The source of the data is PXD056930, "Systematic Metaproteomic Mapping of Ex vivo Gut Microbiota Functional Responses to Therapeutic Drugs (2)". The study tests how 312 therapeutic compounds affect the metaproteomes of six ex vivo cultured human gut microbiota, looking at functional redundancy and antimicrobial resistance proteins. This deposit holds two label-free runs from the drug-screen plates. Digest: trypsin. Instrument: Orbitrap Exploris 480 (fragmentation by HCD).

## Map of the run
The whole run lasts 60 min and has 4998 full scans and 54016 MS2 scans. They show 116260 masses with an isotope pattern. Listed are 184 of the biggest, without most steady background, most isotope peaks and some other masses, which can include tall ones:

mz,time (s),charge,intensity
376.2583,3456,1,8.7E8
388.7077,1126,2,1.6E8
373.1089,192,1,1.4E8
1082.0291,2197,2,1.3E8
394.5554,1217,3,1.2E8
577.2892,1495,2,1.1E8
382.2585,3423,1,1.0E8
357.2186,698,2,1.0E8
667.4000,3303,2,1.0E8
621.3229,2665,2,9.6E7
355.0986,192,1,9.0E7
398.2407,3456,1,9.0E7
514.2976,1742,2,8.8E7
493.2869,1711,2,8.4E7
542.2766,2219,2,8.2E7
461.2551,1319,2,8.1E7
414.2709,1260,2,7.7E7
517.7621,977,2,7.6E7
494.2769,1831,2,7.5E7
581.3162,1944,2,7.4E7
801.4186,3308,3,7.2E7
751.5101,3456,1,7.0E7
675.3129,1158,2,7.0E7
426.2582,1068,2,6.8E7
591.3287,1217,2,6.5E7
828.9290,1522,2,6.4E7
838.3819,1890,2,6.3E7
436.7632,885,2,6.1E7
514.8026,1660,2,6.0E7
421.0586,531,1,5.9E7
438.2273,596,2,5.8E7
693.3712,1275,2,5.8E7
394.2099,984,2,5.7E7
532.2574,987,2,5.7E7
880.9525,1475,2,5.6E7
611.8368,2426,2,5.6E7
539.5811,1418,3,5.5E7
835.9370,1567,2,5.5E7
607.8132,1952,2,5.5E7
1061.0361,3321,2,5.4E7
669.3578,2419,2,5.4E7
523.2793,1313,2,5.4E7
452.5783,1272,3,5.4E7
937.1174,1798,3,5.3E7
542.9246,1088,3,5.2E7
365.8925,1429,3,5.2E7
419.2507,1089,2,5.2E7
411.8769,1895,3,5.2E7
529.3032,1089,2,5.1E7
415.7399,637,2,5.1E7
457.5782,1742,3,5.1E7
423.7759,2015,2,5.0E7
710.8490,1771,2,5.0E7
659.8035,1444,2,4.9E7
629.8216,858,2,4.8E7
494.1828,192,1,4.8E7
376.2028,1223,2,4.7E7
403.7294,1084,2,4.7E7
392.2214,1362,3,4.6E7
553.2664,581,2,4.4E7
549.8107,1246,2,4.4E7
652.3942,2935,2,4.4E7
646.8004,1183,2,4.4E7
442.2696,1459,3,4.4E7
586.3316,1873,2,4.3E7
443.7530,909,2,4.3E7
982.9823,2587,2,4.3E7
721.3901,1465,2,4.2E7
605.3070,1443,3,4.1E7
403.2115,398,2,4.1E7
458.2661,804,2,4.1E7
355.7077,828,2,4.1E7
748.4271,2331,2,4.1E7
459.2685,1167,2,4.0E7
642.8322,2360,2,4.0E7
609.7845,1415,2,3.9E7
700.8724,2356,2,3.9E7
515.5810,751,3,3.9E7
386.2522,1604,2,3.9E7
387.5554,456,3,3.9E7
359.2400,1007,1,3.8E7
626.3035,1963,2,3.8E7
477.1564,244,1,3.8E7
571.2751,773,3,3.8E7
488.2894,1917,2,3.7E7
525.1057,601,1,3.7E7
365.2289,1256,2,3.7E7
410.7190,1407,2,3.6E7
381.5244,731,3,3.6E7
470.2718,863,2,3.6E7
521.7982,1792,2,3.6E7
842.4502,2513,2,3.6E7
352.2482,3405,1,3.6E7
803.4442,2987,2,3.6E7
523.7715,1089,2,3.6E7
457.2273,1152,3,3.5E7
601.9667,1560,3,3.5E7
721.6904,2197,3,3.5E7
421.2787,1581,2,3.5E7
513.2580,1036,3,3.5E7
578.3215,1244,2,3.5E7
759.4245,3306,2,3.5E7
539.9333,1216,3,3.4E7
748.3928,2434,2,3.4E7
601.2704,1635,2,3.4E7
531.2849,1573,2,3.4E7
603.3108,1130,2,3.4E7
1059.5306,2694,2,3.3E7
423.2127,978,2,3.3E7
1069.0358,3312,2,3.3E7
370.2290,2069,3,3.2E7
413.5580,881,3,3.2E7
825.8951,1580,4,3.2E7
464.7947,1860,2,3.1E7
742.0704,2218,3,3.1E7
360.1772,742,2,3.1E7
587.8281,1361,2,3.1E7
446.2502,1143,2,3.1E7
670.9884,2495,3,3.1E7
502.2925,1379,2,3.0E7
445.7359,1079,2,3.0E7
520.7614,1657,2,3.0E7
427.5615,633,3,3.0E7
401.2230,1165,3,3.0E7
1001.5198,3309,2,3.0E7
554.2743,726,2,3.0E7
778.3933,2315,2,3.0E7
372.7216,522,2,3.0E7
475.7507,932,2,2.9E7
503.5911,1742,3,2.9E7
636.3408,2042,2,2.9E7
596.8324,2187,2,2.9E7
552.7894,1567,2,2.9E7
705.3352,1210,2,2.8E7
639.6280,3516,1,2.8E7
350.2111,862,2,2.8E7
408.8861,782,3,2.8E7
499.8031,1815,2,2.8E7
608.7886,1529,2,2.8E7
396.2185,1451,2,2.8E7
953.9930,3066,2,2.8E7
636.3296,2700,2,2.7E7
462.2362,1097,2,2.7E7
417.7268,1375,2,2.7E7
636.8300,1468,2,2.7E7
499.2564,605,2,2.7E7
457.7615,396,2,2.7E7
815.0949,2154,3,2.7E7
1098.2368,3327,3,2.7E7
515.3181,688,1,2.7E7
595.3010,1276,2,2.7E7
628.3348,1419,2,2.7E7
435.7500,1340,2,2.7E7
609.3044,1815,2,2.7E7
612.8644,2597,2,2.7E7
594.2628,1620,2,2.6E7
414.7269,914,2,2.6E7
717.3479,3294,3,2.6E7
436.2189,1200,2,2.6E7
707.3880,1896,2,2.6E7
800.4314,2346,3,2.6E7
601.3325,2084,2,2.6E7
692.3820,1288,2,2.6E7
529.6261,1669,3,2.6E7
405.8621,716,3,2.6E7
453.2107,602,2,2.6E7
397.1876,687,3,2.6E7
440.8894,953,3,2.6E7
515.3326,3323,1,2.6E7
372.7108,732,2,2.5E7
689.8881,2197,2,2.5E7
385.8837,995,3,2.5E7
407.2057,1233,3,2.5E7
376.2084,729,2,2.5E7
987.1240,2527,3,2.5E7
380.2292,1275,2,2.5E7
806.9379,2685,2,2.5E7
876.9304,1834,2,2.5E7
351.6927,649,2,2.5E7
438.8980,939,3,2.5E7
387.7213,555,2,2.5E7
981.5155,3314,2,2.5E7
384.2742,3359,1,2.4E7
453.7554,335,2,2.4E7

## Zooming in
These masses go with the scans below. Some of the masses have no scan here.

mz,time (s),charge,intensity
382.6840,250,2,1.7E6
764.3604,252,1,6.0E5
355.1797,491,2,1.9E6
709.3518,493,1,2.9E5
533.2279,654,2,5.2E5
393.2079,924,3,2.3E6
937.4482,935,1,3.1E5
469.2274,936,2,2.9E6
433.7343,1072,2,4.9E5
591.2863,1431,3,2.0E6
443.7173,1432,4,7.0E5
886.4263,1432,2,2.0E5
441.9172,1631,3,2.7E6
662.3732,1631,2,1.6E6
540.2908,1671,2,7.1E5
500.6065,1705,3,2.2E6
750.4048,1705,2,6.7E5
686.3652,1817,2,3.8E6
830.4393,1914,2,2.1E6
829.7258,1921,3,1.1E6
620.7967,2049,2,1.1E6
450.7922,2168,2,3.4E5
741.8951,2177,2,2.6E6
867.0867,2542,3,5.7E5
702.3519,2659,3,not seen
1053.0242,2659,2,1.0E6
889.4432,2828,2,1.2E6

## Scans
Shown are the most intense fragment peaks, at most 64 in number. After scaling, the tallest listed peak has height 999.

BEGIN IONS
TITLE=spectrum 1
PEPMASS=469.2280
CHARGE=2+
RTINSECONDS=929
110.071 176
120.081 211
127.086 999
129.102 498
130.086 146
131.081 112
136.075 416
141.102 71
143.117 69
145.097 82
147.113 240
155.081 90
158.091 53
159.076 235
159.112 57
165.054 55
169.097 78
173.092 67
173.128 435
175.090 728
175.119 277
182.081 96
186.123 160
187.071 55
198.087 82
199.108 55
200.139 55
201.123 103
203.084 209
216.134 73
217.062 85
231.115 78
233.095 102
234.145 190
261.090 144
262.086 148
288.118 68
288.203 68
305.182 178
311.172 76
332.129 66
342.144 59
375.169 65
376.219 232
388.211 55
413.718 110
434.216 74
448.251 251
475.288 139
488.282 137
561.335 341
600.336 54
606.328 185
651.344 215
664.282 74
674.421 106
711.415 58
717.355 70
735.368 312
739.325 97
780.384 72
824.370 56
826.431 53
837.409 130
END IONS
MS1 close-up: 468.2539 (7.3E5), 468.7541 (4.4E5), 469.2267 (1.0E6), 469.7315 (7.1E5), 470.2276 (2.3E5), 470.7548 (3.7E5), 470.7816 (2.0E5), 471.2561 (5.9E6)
Best match: AMEMVAASK 0.99
Labelled peaks: 175.090 (a2) | 129.102 (y1-H2O) | 735.368 (y7) | 147.113 (y1) | 376.219 (y4) | 203.084 (b2) | 234.145 (y2) | 606.328 (y6) | 305.182 (y3) | 130.086 (y1-NH3) | 475.288 (y5) | 216.134 (y2-H2O) | 717.355 (y7-H2O) | 332.129 (b3)
Likely also present: M(ox)NIIATTR, charge 2, m/z 468.25; its peaks: 175.119 (y1) | 262.086 (b2) | 375.169 (b3) | 448.251 (y4) | 561.335 (y5) | 674.421 (y6)

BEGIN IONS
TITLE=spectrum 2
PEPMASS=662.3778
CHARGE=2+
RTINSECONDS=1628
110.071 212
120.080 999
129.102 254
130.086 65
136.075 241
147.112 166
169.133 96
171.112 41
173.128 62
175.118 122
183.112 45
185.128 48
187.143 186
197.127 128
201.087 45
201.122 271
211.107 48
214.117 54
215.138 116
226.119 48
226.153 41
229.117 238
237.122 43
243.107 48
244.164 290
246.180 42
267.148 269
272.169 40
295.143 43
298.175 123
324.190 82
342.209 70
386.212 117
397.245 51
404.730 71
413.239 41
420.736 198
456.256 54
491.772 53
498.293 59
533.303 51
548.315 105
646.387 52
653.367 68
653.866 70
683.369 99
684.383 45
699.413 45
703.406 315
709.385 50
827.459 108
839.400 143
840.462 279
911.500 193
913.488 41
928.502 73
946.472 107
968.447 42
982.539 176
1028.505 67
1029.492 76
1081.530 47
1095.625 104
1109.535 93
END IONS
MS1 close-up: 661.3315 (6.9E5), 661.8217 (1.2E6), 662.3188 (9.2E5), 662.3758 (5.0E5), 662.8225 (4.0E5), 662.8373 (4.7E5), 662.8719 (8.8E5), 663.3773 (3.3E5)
Best match: EVLAAHGLTLGSR 0.90
Labelled peaks: 703.406 (y7) | 840.462 (y8) | 201.122 (a2) | 229.117 (b2) | 110.071 (immonium H) | 420.736 (y8²⁺) | 911.500 (y9) | 982.539 (y10) | 175.118 (y1) | 548.315 (y11²⁺) | 1095.625 (y11) | 324.190 (b3-H2O) | 653.866 (p-H2O²⁺ iso1) | 653.367 (p-H2O²⁺) | 456.256 (y9²⁺) | 491.772 (y10²⁺) | 646.387 (y6) | 533.303 (y5) | 211.107 (b2-H2O) | 413.239 (b4)

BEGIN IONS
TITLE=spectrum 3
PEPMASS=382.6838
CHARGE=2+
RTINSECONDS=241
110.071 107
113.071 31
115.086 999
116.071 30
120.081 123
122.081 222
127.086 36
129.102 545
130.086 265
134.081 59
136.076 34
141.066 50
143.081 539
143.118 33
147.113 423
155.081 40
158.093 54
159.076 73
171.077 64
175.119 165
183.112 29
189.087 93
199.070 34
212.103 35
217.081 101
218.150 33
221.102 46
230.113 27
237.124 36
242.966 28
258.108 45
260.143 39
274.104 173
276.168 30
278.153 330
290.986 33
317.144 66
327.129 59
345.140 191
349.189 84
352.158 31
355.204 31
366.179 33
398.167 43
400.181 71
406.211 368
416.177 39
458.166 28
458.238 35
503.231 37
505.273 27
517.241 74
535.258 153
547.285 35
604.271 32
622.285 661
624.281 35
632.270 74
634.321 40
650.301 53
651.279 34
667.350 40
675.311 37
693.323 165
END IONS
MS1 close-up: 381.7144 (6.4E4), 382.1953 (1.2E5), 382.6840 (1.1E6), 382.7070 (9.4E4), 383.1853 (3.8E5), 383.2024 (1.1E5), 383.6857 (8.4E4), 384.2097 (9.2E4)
Best match: AASEGAMK 0.99
Labelled peaks: 115.086 (a2) | 622.285 (y6) | 129.102 (y1-H2O) | 143.081 (b2) | 147.113 (y1) | 406.211 (y4) | 278.153 (y2) | 130.086 (y1-NH3) | 345.140 (internal ASEG) | 274.104 (internal SEG) | 693.323 (y7) | 535.258 (y5) | 217.081 (internal SE) | 189.087 (internal SE-CO) | 349.189 (y3) | 517.241 (y5-H2O) | 159.076 (internal AS) | 141.066 (internal AS-H2O) | 258.108 (internal EGA) | 398.167 (b5-H2O) | 260.143 (y2-H2O) | 416.177 (b5) | 675.311 (y7-H2O) | 212.103 (b3-H2O) | 199.070 (internal SE-H2O) | 604.271 (y6-H2O) | 230.113 (b3)

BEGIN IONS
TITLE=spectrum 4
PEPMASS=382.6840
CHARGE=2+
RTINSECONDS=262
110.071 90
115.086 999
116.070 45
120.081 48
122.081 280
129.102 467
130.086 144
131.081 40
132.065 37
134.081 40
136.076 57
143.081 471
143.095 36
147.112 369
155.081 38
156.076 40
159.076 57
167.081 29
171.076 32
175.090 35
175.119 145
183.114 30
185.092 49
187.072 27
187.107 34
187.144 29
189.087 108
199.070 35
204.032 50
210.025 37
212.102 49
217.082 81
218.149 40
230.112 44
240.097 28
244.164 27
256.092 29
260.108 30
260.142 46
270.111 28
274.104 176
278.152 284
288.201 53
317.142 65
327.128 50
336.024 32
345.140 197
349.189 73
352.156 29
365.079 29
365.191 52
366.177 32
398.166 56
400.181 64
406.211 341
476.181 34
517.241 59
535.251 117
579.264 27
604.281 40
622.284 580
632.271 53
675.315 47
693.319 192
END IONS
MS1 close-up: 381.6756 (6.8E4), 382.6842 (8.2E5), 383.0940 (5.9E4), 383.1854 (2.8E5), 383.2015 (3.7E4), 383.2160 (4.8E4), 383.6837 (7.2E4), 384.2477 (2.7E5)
The same precursor as scan 3 and at about the same time. The peaks in common include scan 3's b3, y1, y2, y3, y4, y5, y6 and y7.
Best match: AASEGAMK 0.99
Labelled peaks: 115.086 (a2) | 622.284 (y6) | 143.081 (b2) | 129.102 (y1-H2O) | 147.112 (y1) | 406.211 (y4) | 278.152 (y2) | 345.140 (internal ASEG) | 693.319 (y7) | 274.104 (internal SEG) | 130.086 (y1-NH3) | 535.251 (y5) | 189.087 (internal SE-CO) | 217.082 (internal SE) | 349.189 (y3) | 517.241 (y5-H2O) | 159.076 (internal AS) | 398.166 (b5-H2O) | 212.102 (b3-H2O) | 675.315 (y7-H2O) | 260.142 (y2-H2O) | 230.112 (b3) | 131.081 (internal AS-CO) | 199.070 (internal SE-H2O) | 256.092 (internal SEG-H2O) | 187.072 (internal EG)

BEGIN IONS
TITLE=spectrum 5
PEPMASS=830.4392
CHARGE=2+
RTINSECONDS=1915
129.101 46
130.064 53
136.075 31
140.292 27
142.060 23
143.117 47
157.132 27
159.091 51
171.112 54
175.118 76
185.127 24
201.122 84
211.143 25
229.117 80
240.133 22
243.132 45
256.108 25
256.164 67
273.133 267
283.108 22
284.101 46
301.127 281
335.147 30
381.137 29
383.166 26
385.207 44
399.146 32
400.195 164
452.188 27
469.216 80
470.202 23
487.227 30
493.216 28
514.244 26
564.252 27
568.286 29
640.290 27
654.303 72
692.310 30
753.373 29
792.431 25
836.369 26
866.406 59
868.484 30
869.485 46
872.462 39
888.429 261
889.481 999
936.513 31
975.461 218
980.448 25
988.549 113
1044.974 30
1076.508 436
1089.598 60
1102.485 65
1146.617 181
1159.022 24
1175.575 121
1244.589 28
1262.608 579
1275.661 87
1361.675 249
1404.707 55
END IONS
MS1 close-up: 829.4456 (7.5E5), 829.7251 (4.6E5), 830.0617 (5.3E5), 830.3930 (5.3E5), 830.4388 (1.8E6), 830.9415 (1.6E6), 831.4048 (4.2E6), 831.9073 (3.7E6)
Best match: AAIEEGTVPGGGVAYIR 0.99
Labelled peaks: 889.481 (y9) | 1146.617 (y12) | 988.549 (y10) | 1275.661 (y13) | 175.118 (y1) | 654.303 (b7-H2O) | 256.164 (b3) | 1089.598 (y11) | 1404.707 (y14) | 385.207 (b4) | 872.462 (y9-NH3) | 136.075 (immonium Y) | 753.373 (b8-H2O) | 514.244 (b5) | 792.431 (y8)
Likely also present: NWVSVTSPVQASAC(cam)R, charge 2, m/z 831.41; its peaks: 301.127 (b2) | 335.147 (y2) | 400.195 (b3) | 487.227 (b4) | 493.216 (y4) | 564.252 (y5) | 692.310 (y6) | 888.429 (y8) | 975.461 (y9) | 1076.508 (y10) | 1175.575 (y11) | 1262.608 (y12) | 1361.675 (y13)

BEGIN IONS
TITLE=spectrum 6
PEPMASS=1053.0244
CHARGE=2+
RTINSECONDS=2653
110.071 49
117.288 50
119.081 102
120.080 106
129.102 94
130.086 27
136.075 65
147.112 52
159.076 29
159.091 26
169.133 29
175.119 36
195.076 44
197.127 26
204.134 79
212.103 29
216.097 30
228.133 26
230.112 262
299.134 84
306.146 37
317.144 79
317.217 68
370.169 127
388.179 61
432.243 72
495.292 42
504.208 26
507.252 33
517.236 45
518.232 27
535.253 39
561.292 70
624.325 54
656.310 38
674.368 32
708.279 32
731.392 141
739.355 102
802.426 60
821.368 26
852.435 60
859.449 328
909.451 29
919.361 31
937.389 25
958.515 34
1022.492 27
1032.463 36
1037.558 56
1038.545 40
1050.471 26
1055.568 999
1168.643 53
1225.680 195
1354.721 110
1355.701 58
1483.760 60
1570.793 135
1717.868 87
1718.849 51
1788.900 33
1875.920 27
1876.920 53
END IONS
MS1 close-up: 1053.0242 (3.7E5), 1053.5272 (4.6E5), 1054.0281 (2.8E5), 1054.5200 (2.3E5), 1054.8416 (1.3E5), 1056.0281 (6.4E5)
Best match: TQSAFSEEGLPVGAGLEDLGK 0.99
Labelled peaks: 1055.568 (y11) | 859.449 (y9) | 230.112 (b2) | 1225.680 (y13) | 731.392 (y7) | 1570.793 (y16) | 370.169 (b4-H2O) | 1354.721 (y14) | 120.080 (immonium F) | 129.102 (y1-H2O) | 1717.868 (y17) | 299.134 (b3-H2O) | 204.134 (y2) | 317.144 (b3) | 432.243 (y4) | 561.292 (y5) | 317.217 (y3) | 388.179 (b4) | 802.426 (y8) | 1483.760 (y15) | 1037.558 (y11-H2O) | 1168.643 (y12) | 1876.920 (y19 iso1) | 147.112 (y1) | 517.236 (b5-H2O) | 495.292 (internal PVGAGL) | 1038.545 (y11-NH3) | 535.253 (b5) | 306.146 (internal SAF) | 1032.463 (b10-H2O) | 958.515 (y10) | 507.252 (a5) | 1788.900 (y18) | 674.368 (y6) | 216.097 (internal QS) | 159.076 (internal SA) | 169.133 (internal PV-CO) | 212.103 (b2-H2O) | 130.086 (y1-NH3) | 1875.920 (y19) | 228.133 (internal VGA) | 1050.471 (b10) | 197.127 (internal PV) | 937.389 (b9)

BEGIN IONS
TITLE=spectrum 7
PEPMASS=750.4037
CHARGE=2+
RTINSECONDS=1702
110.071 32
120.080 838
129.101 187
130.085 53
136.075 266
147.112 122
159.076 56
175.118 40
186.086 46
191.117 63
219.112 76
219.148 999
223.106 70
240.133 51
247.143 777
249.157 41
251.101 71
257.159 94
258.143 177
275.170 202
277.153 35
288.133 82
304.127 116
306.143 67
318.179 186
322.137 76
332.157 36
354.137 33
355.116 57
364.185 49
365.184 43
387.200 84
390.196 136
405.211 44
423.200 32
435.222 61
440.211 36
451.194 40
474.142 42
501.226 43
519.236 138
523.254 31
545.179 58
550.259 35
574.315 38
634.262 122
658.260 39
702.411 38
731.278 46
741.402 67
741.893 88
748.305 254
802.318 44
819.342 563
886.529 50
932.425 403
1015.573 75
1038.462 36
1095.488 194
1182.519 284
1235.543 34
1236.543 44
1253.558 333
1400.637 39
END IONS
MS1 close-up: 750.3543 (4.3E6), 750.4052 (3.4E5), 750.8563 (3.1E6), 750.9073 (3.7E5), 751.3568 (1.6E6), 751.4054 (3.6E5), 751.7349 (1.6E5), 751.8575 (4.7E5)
Best match: QGADIEALKAEVQK 0.90
Labelled peaks: 275.170 (y2) | 129.101 (y1-H2O) | 258.143 (y2-NH3) | 147.112 (y1) | 257.159 (y2-H2O) | 741.893 (p-NH3²⁺) | 1015.573 (y9) | 741.402 (p-H2O²⁺) | 130.085 (y1-NH3) | 886.529 (y8) | 186.086 (b2) | 574.315 (y5) | 702.411 (y6) | 354.137 (b4-H2O)

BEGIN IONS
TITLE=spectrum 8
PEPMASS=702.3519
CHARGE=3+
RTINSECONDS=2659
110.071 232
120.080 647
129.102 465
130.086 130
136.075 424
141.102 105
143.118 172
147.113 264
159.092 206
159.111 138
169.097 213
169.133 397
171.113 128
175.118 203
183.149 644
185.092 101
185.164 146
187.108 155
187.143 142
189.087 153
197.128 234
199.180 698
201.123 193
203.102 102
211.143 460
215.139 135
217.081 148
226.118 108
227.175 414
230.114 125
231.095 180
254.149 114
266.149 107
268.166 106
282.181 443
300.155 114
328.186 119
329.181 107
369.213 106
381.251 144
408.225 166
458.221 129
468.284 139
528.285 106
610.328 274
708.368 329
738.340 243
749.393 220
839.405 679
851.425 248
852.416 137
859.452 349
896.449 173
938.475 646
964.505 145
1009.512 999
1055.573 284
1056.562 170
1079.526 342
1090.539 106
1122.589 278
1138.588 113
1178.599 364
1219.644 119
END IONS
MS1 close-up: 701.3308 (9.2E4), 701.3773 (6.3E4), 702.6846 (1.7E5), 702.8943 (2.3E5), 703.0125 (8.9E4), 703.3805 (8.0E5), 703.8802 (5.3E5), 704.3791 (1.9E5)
The same neutral mass as scan 6, at another charge and at about the same time. Recurring here: that scan's b2, y1, y9 and y11.
Best match: TQSAFSEEGLPVGAGLEDLGK 0.90
Labelled peaks: 120.080 (immonium F) | 938.475 (y19²⁺) | 129.102 (y1-H2O) | 859.452 (y9) | 1055.573 (y11) | 147.113 (y1) | 187.108 (y2-NH3) | 159.111 (y3²⁺) | 130.086 (y1-NH3) | 230.114 (b2) | 528.285 (y11²⁺)

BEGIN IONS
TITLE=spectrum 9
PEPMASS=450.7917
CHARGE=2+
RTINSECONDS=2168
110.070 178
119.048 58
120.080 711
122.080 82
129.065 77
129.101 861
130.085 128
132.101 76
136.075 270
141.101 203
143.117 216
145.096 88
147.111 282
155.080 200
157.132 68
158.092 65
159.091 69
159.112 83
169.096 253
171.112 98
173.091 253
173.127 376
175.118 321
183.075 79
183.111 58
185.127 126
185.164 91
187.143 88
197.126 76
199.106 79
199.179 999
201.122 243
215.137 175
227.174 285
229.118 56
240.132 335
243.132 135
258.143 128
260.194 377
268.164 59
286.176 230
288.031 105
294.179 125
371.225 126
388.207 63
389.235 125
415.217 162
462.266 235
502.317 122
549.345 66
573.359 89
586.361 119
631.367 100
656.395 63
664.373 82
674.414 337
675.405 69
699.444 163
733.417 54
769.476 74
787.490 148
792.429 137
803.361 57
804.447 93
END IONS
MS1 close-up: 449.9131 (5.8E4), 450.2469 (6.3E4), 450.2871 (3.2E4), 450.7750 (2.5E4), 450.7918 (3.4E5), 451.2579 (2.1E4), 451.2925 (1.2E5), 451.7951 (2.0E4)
Best match: ITAIILEK 0.70; ILTALEKI 0.10; LIATILEK 0.10
Labelled peaks, assuming the first: 129.101 (y1-H2O) | 147.111 (y1) | 286.176 (b3) | 215.137 (b2) | 787.490 (y7) | 130.085 (y1-NH3) | 258.143 (y2-H2O) | 371.225 (y3-H2O) | 389.235 (y3) | 502.317 (y4) | 187.143 (a2) | 197.126 (b2-H2O) | 769.476 (y7-H2O) | 268.164 (b3-H2O)

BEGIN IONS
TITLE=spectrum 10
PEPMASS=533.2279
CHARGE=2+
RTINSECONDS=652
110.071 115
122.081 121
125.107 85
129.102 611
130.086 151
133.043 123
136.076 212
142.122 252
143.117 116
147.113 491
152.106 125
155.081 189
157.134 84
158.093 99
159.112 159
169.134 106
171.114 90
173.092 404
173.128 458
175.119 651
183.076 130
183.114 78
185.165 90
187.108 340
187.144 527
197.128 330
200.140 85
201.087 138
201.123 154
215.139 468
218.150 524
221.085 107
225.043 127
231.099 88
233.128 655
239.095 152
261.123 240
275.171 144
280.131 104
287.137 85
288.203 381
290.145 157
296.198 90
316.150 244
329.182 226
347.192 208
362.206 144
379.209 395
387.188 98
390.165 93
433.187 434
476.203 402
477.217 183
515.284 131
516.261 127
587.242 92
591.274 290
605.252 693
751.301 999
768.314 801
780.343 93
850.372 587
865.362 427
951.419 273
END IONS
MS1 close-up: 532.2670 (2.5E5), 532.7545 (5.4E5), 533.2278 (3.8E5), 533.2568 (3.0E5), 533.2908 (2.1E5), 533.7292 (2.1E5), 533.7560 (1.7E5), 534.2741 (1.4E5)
Best match: EAPYEGEDR 0.95
Labelled peaks: 768.314 (y6) | 605.252 (y5) | 175.119 (y1) | 433.187 (y7²⁺) | 865.362 (y7) | 173.092 (a2) | 476.203 (y4) | 136.076 (immonium Y) | 290.145 (y2) | 201.087 (b2) | 183.076 (b2-H2O) | 280.131 (b3-H2O) | 158.093 (y1-NH3) | 390.165 (internal PYE) | 587.242 (y5-H2O)
Likely also present: LTVC(cam)DNSGAK, charge 2, m/z 532.75; its peaks: 147.113 (y1) | 215.139 (b2) | 218.150 (y2) | 275.171 (y3) | 591.274 (y6) | 751.301 (y7) | 850.372 (y8) | 951.419 (y9)

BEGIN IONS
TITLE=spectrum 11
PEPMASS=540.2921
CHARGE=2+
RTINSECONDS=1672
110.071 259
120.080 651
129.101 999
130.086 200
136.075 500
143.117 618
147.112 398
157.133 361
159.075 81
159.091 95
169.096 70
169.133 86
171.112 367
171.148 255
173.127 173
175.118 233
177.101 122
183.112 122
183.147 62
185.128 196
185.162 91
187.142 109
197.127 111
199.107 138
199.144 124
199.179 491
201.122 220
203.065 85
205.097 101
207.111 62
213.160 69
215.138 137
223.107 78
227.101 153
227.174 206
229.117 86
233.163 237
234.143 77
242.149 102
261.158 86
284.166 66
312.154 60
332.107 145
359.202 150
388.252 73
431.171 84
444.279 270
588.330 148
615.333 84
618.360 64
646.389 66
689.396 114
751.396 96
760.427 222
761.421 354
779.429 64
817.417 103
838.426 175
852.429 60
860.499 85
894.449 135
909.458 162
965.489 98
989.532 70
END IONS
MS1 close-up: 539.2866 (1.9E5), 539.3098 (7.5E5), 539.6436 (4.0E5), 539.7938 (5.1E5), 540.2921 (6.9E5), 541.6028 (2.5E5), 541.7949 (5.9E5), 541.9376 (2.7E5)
Best match: GLASYAEAGIK 0.99
Labelled peaks: 129.101 (y1-H2O) | 143.117 (a2) | 136.075 (immonium Y) | 147.112 (y1) | 171.112 (b2) | 130.086 (y1-NH3) | 838.426 (y8) | 909.458 (y9) | 588.330 (y6) | 242.149 (b3) | 751.396 (y7) | 388.252 (y4)

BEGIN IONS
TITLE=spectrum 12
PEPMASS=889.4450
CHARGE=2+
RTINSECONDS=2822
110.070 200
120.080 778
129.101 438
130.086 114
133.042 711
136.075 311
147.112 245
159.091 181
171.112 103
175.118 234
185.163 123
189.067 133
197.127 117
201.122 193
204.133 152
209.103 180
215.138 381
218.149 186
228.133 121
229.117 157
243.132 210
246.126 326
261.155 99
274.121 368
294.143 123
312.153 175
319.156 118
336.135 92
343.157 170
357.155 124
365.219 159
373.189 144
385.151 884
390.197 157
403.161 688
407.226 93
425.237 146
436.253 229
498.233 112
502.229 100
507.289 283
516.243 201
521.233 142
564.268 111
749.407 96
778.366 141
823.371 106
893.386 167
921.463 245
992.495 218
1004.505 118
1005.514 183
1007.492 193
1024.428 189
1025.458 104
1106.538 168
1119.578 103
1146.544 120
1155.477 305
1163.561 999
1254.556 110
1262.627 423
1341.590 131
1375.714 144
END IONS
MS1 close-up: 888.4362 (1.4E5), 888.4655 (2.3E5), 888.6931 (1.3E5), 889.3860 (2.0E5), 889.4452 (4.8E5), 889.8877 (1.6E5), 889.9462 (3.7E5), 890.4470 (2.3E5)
Best match: EIC(cam)LVGNAGDEIAAFAK 0.99
Labelled peaks: 1163.561 (y12) | 385.151 (b3-H2O) | 120.080 (immonium F) | 133.042 (immonium C(cam)) | 403.161 (b3) | 129.101 (y1-H2O) | 1262.627 (y13) | 215.138 (a2) | 274.121 (internal IC(cam)) | 246.126 (internal IC(cam)-CO) | 507.289 (y5) | 921.463 (y9) | 147.112 (y1) | 436.253 (y4) | 992.495 (y10) | 243.132 (b2) | 516.243 (b4) | 201.122 (y2-NH3) | 218.149 (y2) | 1106.538 (y11) | 365.219 (y3) | 373.189 (internal C(cam)LV) | 1375.714 (y14) | 1146.544 (y12-NH3) | 130.086 (y1-NH3) | 498.233 (b4-H2O) | 1254.556 (b12-NH3) | 749.407 (y7)
Likely also present: MGFTSVMMDGSLMADGK, charge 2, m/z 889.39; its peaks: 189.067 (b2) | 204.133 (y2) | 319.156 (y3) | 336.135 (b3) | 390.197 (y4) | 521.233 (y5) | 778.366 (y8) | 1155.477 (y11)

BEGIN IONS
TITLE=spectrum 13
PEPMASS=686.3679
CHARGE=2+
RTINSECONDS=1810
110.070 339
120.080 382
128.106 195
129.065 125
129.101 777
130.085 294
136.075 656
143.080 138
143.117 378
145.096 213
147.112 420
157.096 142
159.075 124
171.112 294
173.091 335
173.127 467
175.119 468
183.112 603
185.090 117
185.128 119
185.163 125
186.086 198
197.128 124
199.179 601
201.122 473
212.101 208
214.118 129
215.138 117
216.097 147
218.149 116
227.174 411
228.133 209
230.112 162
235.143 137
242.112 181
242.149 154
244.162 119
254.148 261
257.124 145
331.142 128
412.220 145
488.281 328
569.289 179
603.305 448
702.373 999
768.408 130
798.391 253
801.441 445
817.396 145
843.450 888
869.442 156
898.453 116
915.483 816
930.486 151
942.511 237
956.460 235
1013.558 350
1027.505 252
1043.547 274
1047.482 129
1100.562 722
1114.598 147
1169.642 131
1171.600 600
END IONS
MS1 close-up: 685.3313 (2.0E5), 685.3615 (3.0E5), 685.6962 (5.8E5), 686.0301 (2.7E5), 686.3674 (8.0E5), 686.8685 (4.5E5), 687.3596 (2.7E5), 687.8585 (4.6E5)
Best match: VTAGQNVVDEIAR 0.99
Labelled peaks: 702.373 (y6) | 915.483 (y8) | 1100.562 (y10) | 183.112 (b2-H2O) | 1171.600 (y11) | 201.122 (b2) | 175.119 (y1) | 173.127 (a2) | 603.305 (y5) | 801.441 (y7) | 488.281 (y4) | 1043.547 (y9) | 254.148 (b3-H2O) | 212.101 (internal TAG-H2O) | 230.112 (internal TAG) | 257.124 (internal AGQ) | 244.162 (a3) | 898.453 (y8-NH3)

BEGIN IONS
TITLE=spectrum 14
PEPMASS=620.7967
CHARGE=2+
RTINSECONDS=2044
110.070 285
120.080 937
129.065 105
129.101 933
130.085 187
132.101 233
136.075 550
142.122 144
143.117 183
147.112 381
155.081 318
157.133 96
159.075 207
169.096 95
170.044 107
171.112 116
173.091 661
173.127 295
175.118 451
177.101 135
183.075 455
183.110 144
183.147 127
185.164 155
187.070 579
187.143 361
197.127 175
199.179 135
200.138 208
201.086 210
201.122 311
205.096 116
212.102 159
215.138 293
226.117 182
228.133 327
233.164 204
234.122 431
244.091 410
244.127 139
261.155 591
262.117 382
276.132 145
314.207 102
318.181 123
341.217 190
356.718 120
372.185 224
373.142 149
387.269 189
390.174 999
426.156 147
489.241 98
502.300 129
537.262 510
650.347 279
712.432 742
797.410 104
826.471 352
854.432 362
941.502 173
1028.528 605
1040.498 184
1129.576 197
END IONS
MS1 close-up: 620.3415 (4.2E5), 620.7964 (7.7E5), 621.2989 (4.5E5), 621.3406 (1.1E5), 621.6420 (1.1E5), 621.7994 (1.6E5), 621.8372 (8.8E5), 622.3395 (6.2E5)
Best match: EAGEGFLFENK 0.99
Labelled peaks: 120.080 (immonium F) | 129.101 (y1-H2O) | 173.091 (a2) | 261.155 (y2) | 537.262 (y4) | 183.075 (b2-H2O) | 244.091 (internal GEG) | 147.112 (y1) | 854.432 (y7) | 650.347 (y5) | 372.185 (y3-H2O) | 201.086 (b2) | 130.085 (y1-NH3) | 1040.498 (y9) | 426.156 (b5-H2O) | 244.127 (y2-NH3) | 318.181 (internal GFL) | 797.410 (y6)

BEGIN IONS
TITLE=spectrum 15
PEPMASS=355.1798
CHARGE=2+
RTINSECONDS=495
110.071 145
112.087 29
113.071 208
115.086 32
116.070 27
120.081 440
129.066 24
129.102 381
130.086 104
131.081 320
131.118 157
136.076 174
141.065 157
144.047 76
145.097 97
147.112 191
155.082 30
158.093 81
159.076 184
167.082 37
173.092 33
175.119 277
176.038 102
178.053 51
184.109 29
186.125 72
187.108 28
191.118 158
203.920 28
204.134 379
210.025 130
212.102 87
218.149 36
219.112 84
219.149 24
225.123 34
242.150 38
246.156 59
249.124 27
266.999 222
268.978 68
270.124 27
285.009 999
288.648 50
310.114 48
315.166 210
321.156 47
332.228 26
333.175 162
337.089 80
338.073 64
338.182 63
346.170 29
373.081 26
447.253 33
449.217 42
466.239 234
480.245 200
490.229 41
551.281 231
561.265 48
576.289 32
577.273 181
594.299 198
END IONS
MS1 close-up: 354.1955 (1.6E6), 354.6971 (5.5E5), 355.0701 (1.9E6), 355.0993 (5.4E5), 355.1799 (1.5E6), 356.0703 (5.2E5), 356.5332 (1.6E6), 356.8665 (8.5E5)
Best match: GTAFEGK 0.90
Labelled peaks: 120.081 (immonium F) | 129.102 (y1-H2O) | 204.134 (y2) | 131.081 (a2) | 551.281 (y5) | 315.166 (y3-H2O) | 480.245 (y4) | 147.112 (y1) | 159.076 (b2) | 333.175 (y3) | 141.065 (b2-H2O) | 130.086 (y1-NH3) | 212.102 (b3-H2O) | 186.125 (y2-H2O) | 346.170 (p-H2O²⁺) | 187.108 (y2-NH3)

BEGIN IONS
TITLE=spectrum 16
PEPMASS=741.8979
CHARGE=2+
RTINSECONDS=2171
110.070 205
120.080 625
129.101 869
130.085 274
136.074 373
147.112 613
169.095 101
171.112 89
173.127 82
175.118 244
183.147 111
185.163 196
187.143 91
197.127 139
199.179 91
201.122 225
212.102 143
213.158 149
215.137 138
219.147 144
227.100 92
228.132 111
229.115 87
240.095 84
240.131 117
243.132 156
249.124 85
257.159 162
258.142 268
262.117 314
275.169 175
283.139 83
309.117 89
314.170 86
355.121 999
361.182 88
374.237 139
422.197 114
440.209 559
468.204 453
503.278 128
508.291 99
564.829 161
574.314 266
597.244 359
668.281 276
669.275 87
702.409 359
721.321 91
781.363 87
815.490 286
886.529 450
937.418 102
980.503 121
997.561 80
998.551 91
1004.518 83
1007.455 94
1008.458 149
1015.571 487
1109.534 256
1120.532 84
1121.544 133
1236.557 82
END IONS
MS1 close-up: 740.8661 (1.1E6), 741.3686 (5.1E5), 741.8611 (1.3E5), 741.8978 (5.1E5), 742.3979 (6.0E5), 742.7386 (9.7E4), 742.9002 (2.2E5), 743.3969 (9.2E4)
Against scan 7, the neutral mass is about 17.01 Da lighter. The peaks in common include scan 7's y1, y2, y5, y6, y8 and y9.
Best match: (pyro)-QGADIEALKAEVQK 0.99
Labelled peaks: 355.121 (b4) | 129.101 (y1-H2O) | 147.112 (y1) | 440.209 (a5) | 1015.571 (y9) | 468.204 (b5) | 886.529 (y8) | 702.409 (y6) | 597.244 (b6) | 815.490 (y7) | 668.281 (b7) | 130.085 (y1-NH3) | 258.142 (y2-NH3) | 574.314 (y5) | 1109.534 (b11) | 201.122 (internal DI-CO) | 275.169 (y2) | 257.159 (y2-H2O) | 564.829 (y10²⁺) | 243.132 (internal IE) | 212.102 (a3) | 374.237 (y3) | 215.137 (internal IE-CO) | 503.278 (y4) | 980.503 (b10) | 228.132 (internal VQ) | 508.291 (y9²⁺) | 998.551 (y9-NH3) | 781.363 (b8) | 229.115 (internal DI) | 314.170 (internal IEA) | 240.095 (b3) | 997.561 (y9-H2O)

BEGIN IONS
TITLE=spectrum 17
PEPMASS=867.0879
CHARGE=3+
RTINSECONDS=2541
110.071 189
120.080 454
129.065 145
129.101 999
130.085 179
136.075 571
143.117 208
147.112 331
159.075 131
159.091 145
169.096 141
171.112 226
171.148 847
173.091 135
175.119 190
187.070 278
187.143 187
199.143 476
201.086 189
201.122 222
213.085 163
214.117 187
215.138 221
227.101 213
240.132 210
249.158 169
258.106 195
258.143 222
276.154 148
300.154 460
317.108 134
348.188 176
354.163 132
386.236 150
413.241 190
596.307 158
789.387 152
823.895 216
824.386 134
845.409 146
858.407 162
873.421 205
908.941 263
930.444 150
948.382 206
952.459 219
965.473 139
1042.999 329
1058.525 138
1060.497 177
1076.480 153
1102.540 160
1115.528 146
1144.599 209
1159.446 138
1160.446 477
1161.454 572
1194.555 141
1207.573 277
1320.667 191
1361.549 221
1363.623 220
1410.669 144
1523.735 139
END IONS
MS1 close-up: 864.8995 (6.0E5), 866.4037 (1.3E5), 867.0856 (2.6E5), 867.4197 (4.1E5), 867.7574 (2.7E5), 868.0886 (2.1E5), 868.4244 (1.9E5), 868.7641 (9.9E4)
Best match: VVSDNPEATYDTLNKYGEDLVEK 0.90
Labelled peaks: 129.101 (y1-H2O) | 171.148 (a2) | 136.075 (immonium Y) | 199.143 (b2) | 147.112 (y1) | 1042.999 (y18²⁺) | 258.143 (y2-H2O) | 952.459 (y8) | 130.085 (y1-NH3) | 1076.480 (b10) | 789.387 (y7) | 276.154 (y2) | 1523.735 (y13) | 317.108 (internal SDN) | 824.386 (b15²⁺)

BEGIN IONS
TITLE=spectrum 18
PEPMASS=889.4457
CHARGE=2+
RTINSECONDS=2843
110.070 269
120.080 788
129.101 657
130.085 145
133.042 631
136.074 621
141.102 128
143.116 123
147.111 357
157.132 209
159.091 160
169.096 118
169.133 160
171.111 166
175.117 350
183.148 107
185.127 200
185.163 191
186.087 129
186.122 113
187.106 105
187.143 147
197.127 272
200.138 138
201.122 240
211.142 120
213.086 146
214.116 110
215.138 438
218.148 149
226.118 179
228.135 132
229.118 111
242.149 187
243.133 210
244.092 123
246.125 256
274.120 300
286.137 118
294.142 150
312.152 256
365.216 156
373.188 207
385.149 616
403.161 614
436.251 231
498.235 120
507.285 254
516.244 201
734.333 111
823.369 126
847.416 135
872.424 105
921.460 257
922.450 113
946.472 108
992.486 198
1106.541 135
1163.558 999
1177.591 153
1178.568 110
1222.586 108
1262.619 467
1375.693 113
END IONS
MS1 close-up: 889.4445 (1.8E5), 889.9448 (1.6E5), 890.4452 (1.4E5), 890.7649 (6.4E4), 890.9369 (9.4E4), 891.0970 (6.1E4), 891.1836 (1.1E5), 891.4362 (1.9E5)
Same precursor as scan 12 and at about the same time. Recurring here: that scan's y3, y4, y5, y9, y10, y11, y12 and y13.
Best match: EIC(cam)LVGNAGDEIAAFAK 0.99
Labelled peaks: 1163.558 (y12) | 120.080 (immonium F) | 129.101 (y1-H2O) | 133.042 (immonium C(cam)) | 385.149 (b3-H2O) | 403.161 (b3) | 1262.619 (y13) | 215.138 (a2) | 147.111 (y1) | 274.120 (internal IC(cam)) | 921.460 (y9) | 246.125 (internal IC(cam)-CO) | 507.285 (y5) | 201.122 (y2-NH3) | 436.251 (y4) | 243.133 (b2) | 157.132 (internal IA-CO) | 373.188 (internal C(cam)LV) | 516.244 (b4) | 185.127 (internal IA) | 992.486 (y10) | 365.216 (y3) | 218.148 (y2) | 130.085 (y1-NH3) | 200.138 (y2-H2O) | 1106.541 (y11) | 847.416 (y8-NH3) | 186.087 (internal NA) | 244.092 (internal AGD) | 498.235 (b4-H2O)

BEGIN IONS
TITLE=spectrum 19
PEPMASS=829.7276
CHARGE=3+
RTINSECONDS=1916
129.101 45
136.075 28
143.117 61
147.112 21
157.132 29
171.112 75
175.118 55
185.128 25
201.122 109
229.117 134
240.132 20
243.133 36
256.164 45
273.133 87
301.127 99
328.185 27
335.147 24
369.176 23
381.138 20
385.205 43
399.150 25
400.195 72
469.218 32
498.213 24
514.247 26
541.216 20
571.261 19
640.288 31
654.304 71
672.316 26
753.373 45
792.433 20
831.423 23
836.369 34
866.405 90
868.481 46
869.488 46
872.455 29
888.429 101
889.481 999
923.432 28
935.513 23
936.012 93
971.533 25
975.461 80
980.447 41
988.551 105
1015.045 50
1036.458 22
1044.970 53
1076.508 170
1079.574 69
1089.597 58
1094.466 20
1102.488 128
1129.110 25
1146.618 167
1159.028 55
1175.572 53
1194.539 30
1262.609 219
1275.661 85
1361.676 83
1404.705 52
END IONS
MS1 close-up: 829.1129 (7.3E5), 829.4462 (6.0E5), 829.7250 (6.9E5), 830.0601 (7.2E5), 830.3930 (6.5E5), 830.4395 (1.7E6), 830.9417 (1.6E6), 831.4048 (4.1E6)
Best match: VAIDENNPAIVRDEDLC(cam)VEC(cam)R 0.99
Labelled peaks: 1102.488 (y18²⁺) | 866.405 (y14²⁺) | 1275.661 (b12-NH3) | 171.112 (b2) | 143.117 (a2) | 175.118 (y1) | 1159.028 (y19²⁺) | 1044.970 (y17²⁺) | 980.447 (y16²⁺) | 836.369 (y6) | 1194.539 (y20²⁺) | 923.432 (y15²⁺) | 335.147 (y2) | 1036.458 (y17-NH3²⁺)
Likely also present: AAIEEGTVPGGGVAYIR, charge 2, m/z 830.44; its peaks: 256.164 (b3) | 385.205 (b4) | 514.247 (b5) | 672.316 (b7) | 792.433 (y8) | 889.481 (y9) | 988.551 (y10) | 1089.597 (y11) | 1146.618 (y12) | 1404.705 (y14)

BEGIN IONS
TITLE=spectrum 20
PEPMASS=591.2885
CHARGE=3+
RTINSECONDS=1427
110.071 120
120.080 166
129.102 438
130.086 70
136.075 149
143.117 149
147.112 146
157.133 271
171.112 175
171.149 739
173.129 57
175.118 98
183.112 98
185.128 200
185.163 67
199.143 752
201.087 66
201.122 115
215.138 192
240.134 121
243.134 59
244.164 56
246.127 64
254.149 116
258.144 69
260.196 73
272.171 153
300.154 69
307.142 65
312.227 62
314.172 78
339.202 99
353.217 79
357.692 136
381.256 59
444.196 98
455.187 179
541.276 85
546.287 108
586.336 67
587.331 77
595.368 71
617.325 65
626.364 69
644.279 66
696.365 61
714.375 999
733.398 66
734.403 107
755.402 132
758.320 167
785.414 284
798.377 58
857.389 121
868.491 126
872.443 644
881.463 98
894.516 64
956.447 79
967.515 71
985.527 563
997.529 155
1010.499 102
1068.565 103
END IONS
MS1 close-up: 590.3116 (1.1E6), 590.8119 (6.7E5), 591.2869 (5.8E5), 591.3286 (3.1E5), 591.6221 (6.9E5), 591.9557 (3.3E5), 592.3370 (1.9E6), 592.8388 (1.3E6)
Best match: EKC(cam)IDGIVVNAEHC(cam)K 0.90
Labelled peaks: 129.102 (y1-H2O) | 758.320 (y6) | 147.112 (y1) | 240.134 (b2-H2O) | 857.389 (y7) | 110.071 (immonium H) | 444.196 (y3) | 130.086 (y1-NH3) | 258.144 (b2) | 644.279 (y5) | 307.142 (y2) | 798.377 (b7-H2O)

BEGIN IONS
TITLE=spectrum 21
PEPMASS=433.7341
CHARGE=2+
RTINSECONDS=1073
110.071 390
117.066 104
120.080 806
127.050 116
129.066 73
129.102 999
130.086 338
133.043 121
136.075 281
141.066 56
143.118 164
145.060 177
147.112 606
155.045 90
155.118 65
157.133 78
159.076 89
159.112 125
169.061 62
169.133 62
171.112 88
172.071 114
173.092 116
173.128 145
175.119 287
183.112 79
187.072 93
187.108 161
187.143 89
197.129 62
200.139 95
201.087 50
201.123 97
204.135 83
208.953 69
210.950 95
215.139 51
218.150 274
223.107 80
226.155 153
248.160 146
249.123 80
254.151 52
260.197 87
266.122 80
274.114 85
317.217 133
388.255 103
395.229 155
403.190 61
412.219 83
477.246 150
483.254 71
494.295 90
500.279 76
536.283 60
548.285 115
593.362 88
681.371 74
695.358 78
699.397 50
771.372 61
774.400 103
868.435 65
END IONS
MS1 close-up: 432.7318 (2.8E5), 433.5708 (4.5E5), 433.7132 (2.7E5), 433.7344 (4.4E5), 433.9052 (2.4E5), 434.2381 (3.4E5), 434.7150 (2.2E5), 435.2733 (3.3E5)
Best match: SGEVVFTK 0.99
Labelled peaks: 129.102 (y1-H2O) | 120.080 (immonium F) | 147.112 (y1) | 130.086 (y1-NH3) | 145.060 (b2) | 395.229 (y3) | 248.160 (y2) | 127.050 (b2-H2O) | 117.066 (a2) | 494.295 (y4) | 593.362 (y5)

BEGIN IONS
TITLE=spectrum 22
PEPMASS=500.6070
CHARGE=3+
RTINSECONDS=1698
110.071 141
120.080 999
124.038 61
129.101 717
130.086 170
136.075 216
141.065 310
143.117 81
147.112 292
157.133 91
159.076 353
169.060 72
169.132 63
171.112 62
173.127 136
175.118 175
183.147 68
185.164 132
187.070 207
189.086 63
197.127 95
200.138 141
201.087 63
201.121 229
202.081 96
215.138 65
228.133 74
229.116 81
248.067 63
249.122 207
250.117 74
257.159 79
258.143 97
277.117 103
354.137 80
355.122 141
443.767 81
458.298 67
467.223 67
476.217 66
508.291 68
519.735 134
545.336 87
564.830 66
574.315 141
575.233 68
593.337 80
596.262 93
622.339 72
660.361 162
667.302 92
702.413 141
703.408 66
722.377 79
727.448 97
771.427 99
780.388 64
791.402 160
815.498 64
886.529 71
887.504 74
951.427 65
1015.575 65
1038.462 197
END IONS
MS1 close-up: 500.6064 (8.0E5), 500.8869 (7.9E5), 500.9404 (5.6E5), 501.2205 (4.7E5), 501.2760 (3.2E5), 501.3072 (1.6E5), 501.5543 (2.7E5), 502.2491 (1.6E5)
Same neutral mass as scan 7, in a different charge state and at about the same time. Shared peaks include scan 7's y1, y5, y6, y8 and y9.
Best match: QGADIEALKAEVQK 0.99
Labelled peaks: 129.101 (y1-H2O) | 147.112 (y1) | 130.086 (y1-NH3) | 355.122 (b4-NH3) | 574.315 (y5) | 702.413 (y6) | 258.143 (y2-NH3) | 596.262 (b6-H2O) | 667.302 (b7-H2O) | 443.767 (y8²⁺) | 354.137 (b4-H2O) | 257.159 (y2-H2O) | 622.339 (y11²⁺) | 169.060 (b2-NH3) | 886.529 (y8) | 508.291 (y9²⁺) | 467.223 (b5-H2O) | 564.830 (y10²⁺) | 1015.575 (y9) | 780.388 (b8-H2O) | 815.498 (y7)
Likely also present: GEFESC(cam)MDELRK, charge 3, m/z 500.89; its peaks: 187.070 (b2) | 545.336 (y4) | 660.361 (y5) | 791.402 (y6) | 951.427 (y7) | 1038.462 (y8)

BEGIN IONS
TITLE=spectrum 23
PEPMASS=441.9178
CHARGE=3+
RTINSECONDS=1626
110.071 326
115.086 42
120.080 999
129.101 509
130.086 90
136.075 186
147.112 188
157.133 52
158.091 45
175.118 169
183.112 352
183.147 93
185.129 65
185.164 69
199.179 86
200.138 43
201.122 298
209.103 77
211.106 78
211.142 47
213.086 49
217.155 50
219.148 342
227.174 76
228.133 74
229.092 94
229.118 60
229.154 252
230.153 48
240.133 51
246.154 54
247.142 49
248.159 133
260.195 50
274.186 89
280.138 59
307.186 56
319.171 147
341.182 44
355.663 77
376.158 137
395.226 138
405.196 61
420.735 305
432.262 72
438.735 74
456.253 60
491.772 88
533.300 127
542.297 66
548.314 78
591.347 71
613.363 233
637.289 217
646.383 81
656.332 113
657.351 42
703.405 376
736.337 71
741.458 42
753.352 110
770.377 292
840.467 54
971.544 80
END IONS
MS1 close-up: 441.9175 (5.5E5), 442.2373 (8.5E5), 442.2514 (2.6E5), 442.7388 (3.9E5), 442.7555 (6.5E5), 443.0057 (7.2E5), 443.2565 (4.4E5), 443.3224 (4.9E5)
The same neutral mass as scan 2, at another charge and at about the same time. The peaks in common include scan 2's y5, y6, y7, y8, y8²⁺, y9²⁺, y10²⁺ and y11²⁺.
Best match: EVLAAHGLTLGSR 0.99
Labelled peaks: 703.405 (y7) | 110.071 (immonium H) | 420.735 (y8²⁺) | 201.122 (a2) | 175.118 (y1) | 319.171 (y3) | 395.226 (b4-H2O) | 533.300 (y5) | 491.772 (y10²⁺) | 646.383 (y6) | 211.106 (b2-H2O) | 548.314 (y11²⁺) | 229.118 (b2) | 456.253 (y9²⁺) | 280.138 (internal AAH) | 840.467 (y8) | 158.091 (y1-NH3)

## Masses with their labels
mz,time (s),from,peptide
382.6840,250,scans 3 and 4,AASEGAMK
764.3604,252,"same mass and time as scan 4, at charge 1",AASEGAMK
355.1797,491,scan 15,GTAFEGK
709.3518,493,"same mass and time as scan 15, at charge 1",GTAFEGK
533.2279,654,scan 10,EAPYEGEDR
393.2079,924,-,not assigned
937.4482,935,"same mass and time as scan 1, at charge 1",AMEMVAASK
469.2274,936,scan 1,AMEMVAASK
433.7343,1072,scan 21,SGEVVFTK
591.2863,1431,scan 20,EKC(cam)IDGIVVNAEHC(cam)K
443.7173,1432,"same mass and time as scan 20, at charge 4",EKC(cam)IDGIVVNAEHC(cam)K
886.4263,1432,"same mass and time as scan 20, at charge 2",EKC(cam)IDGIVVNAEHC(cam)K
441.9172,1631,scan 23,EVLAAHGLTLGSR
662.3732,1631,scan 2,EVLAAHGLTLGSR
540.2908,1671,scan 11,GLASYAEAGIK
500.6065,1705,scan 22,QGADIEALKAEVQK
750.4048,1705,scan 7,QGADIEALKAEVQK
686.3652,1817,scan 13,VTAGQNVVDEIAR
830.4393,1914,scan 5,AAIEEGTVPGGGVAYIR
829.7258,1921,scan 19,VAIDENNPAIVRDEDLC(cam)VEC(cam)R
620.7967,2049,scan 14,EAGEGFLFENK
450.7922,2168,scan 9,ITAIILEK (uncertain)
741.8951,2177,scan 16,(pyro)-QGADIEALKAEVQK
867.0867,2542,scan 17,VVSDNPEATYDTLNKYGEDLVEK
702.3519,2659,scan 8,TQSAFSEEGLPVGAGLEDLGK
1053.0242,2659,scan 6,TQSAFSEEGLPVGAGLEDLGK
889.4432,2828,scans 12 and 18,EIC(cam)LVGNAGDEIAAFAK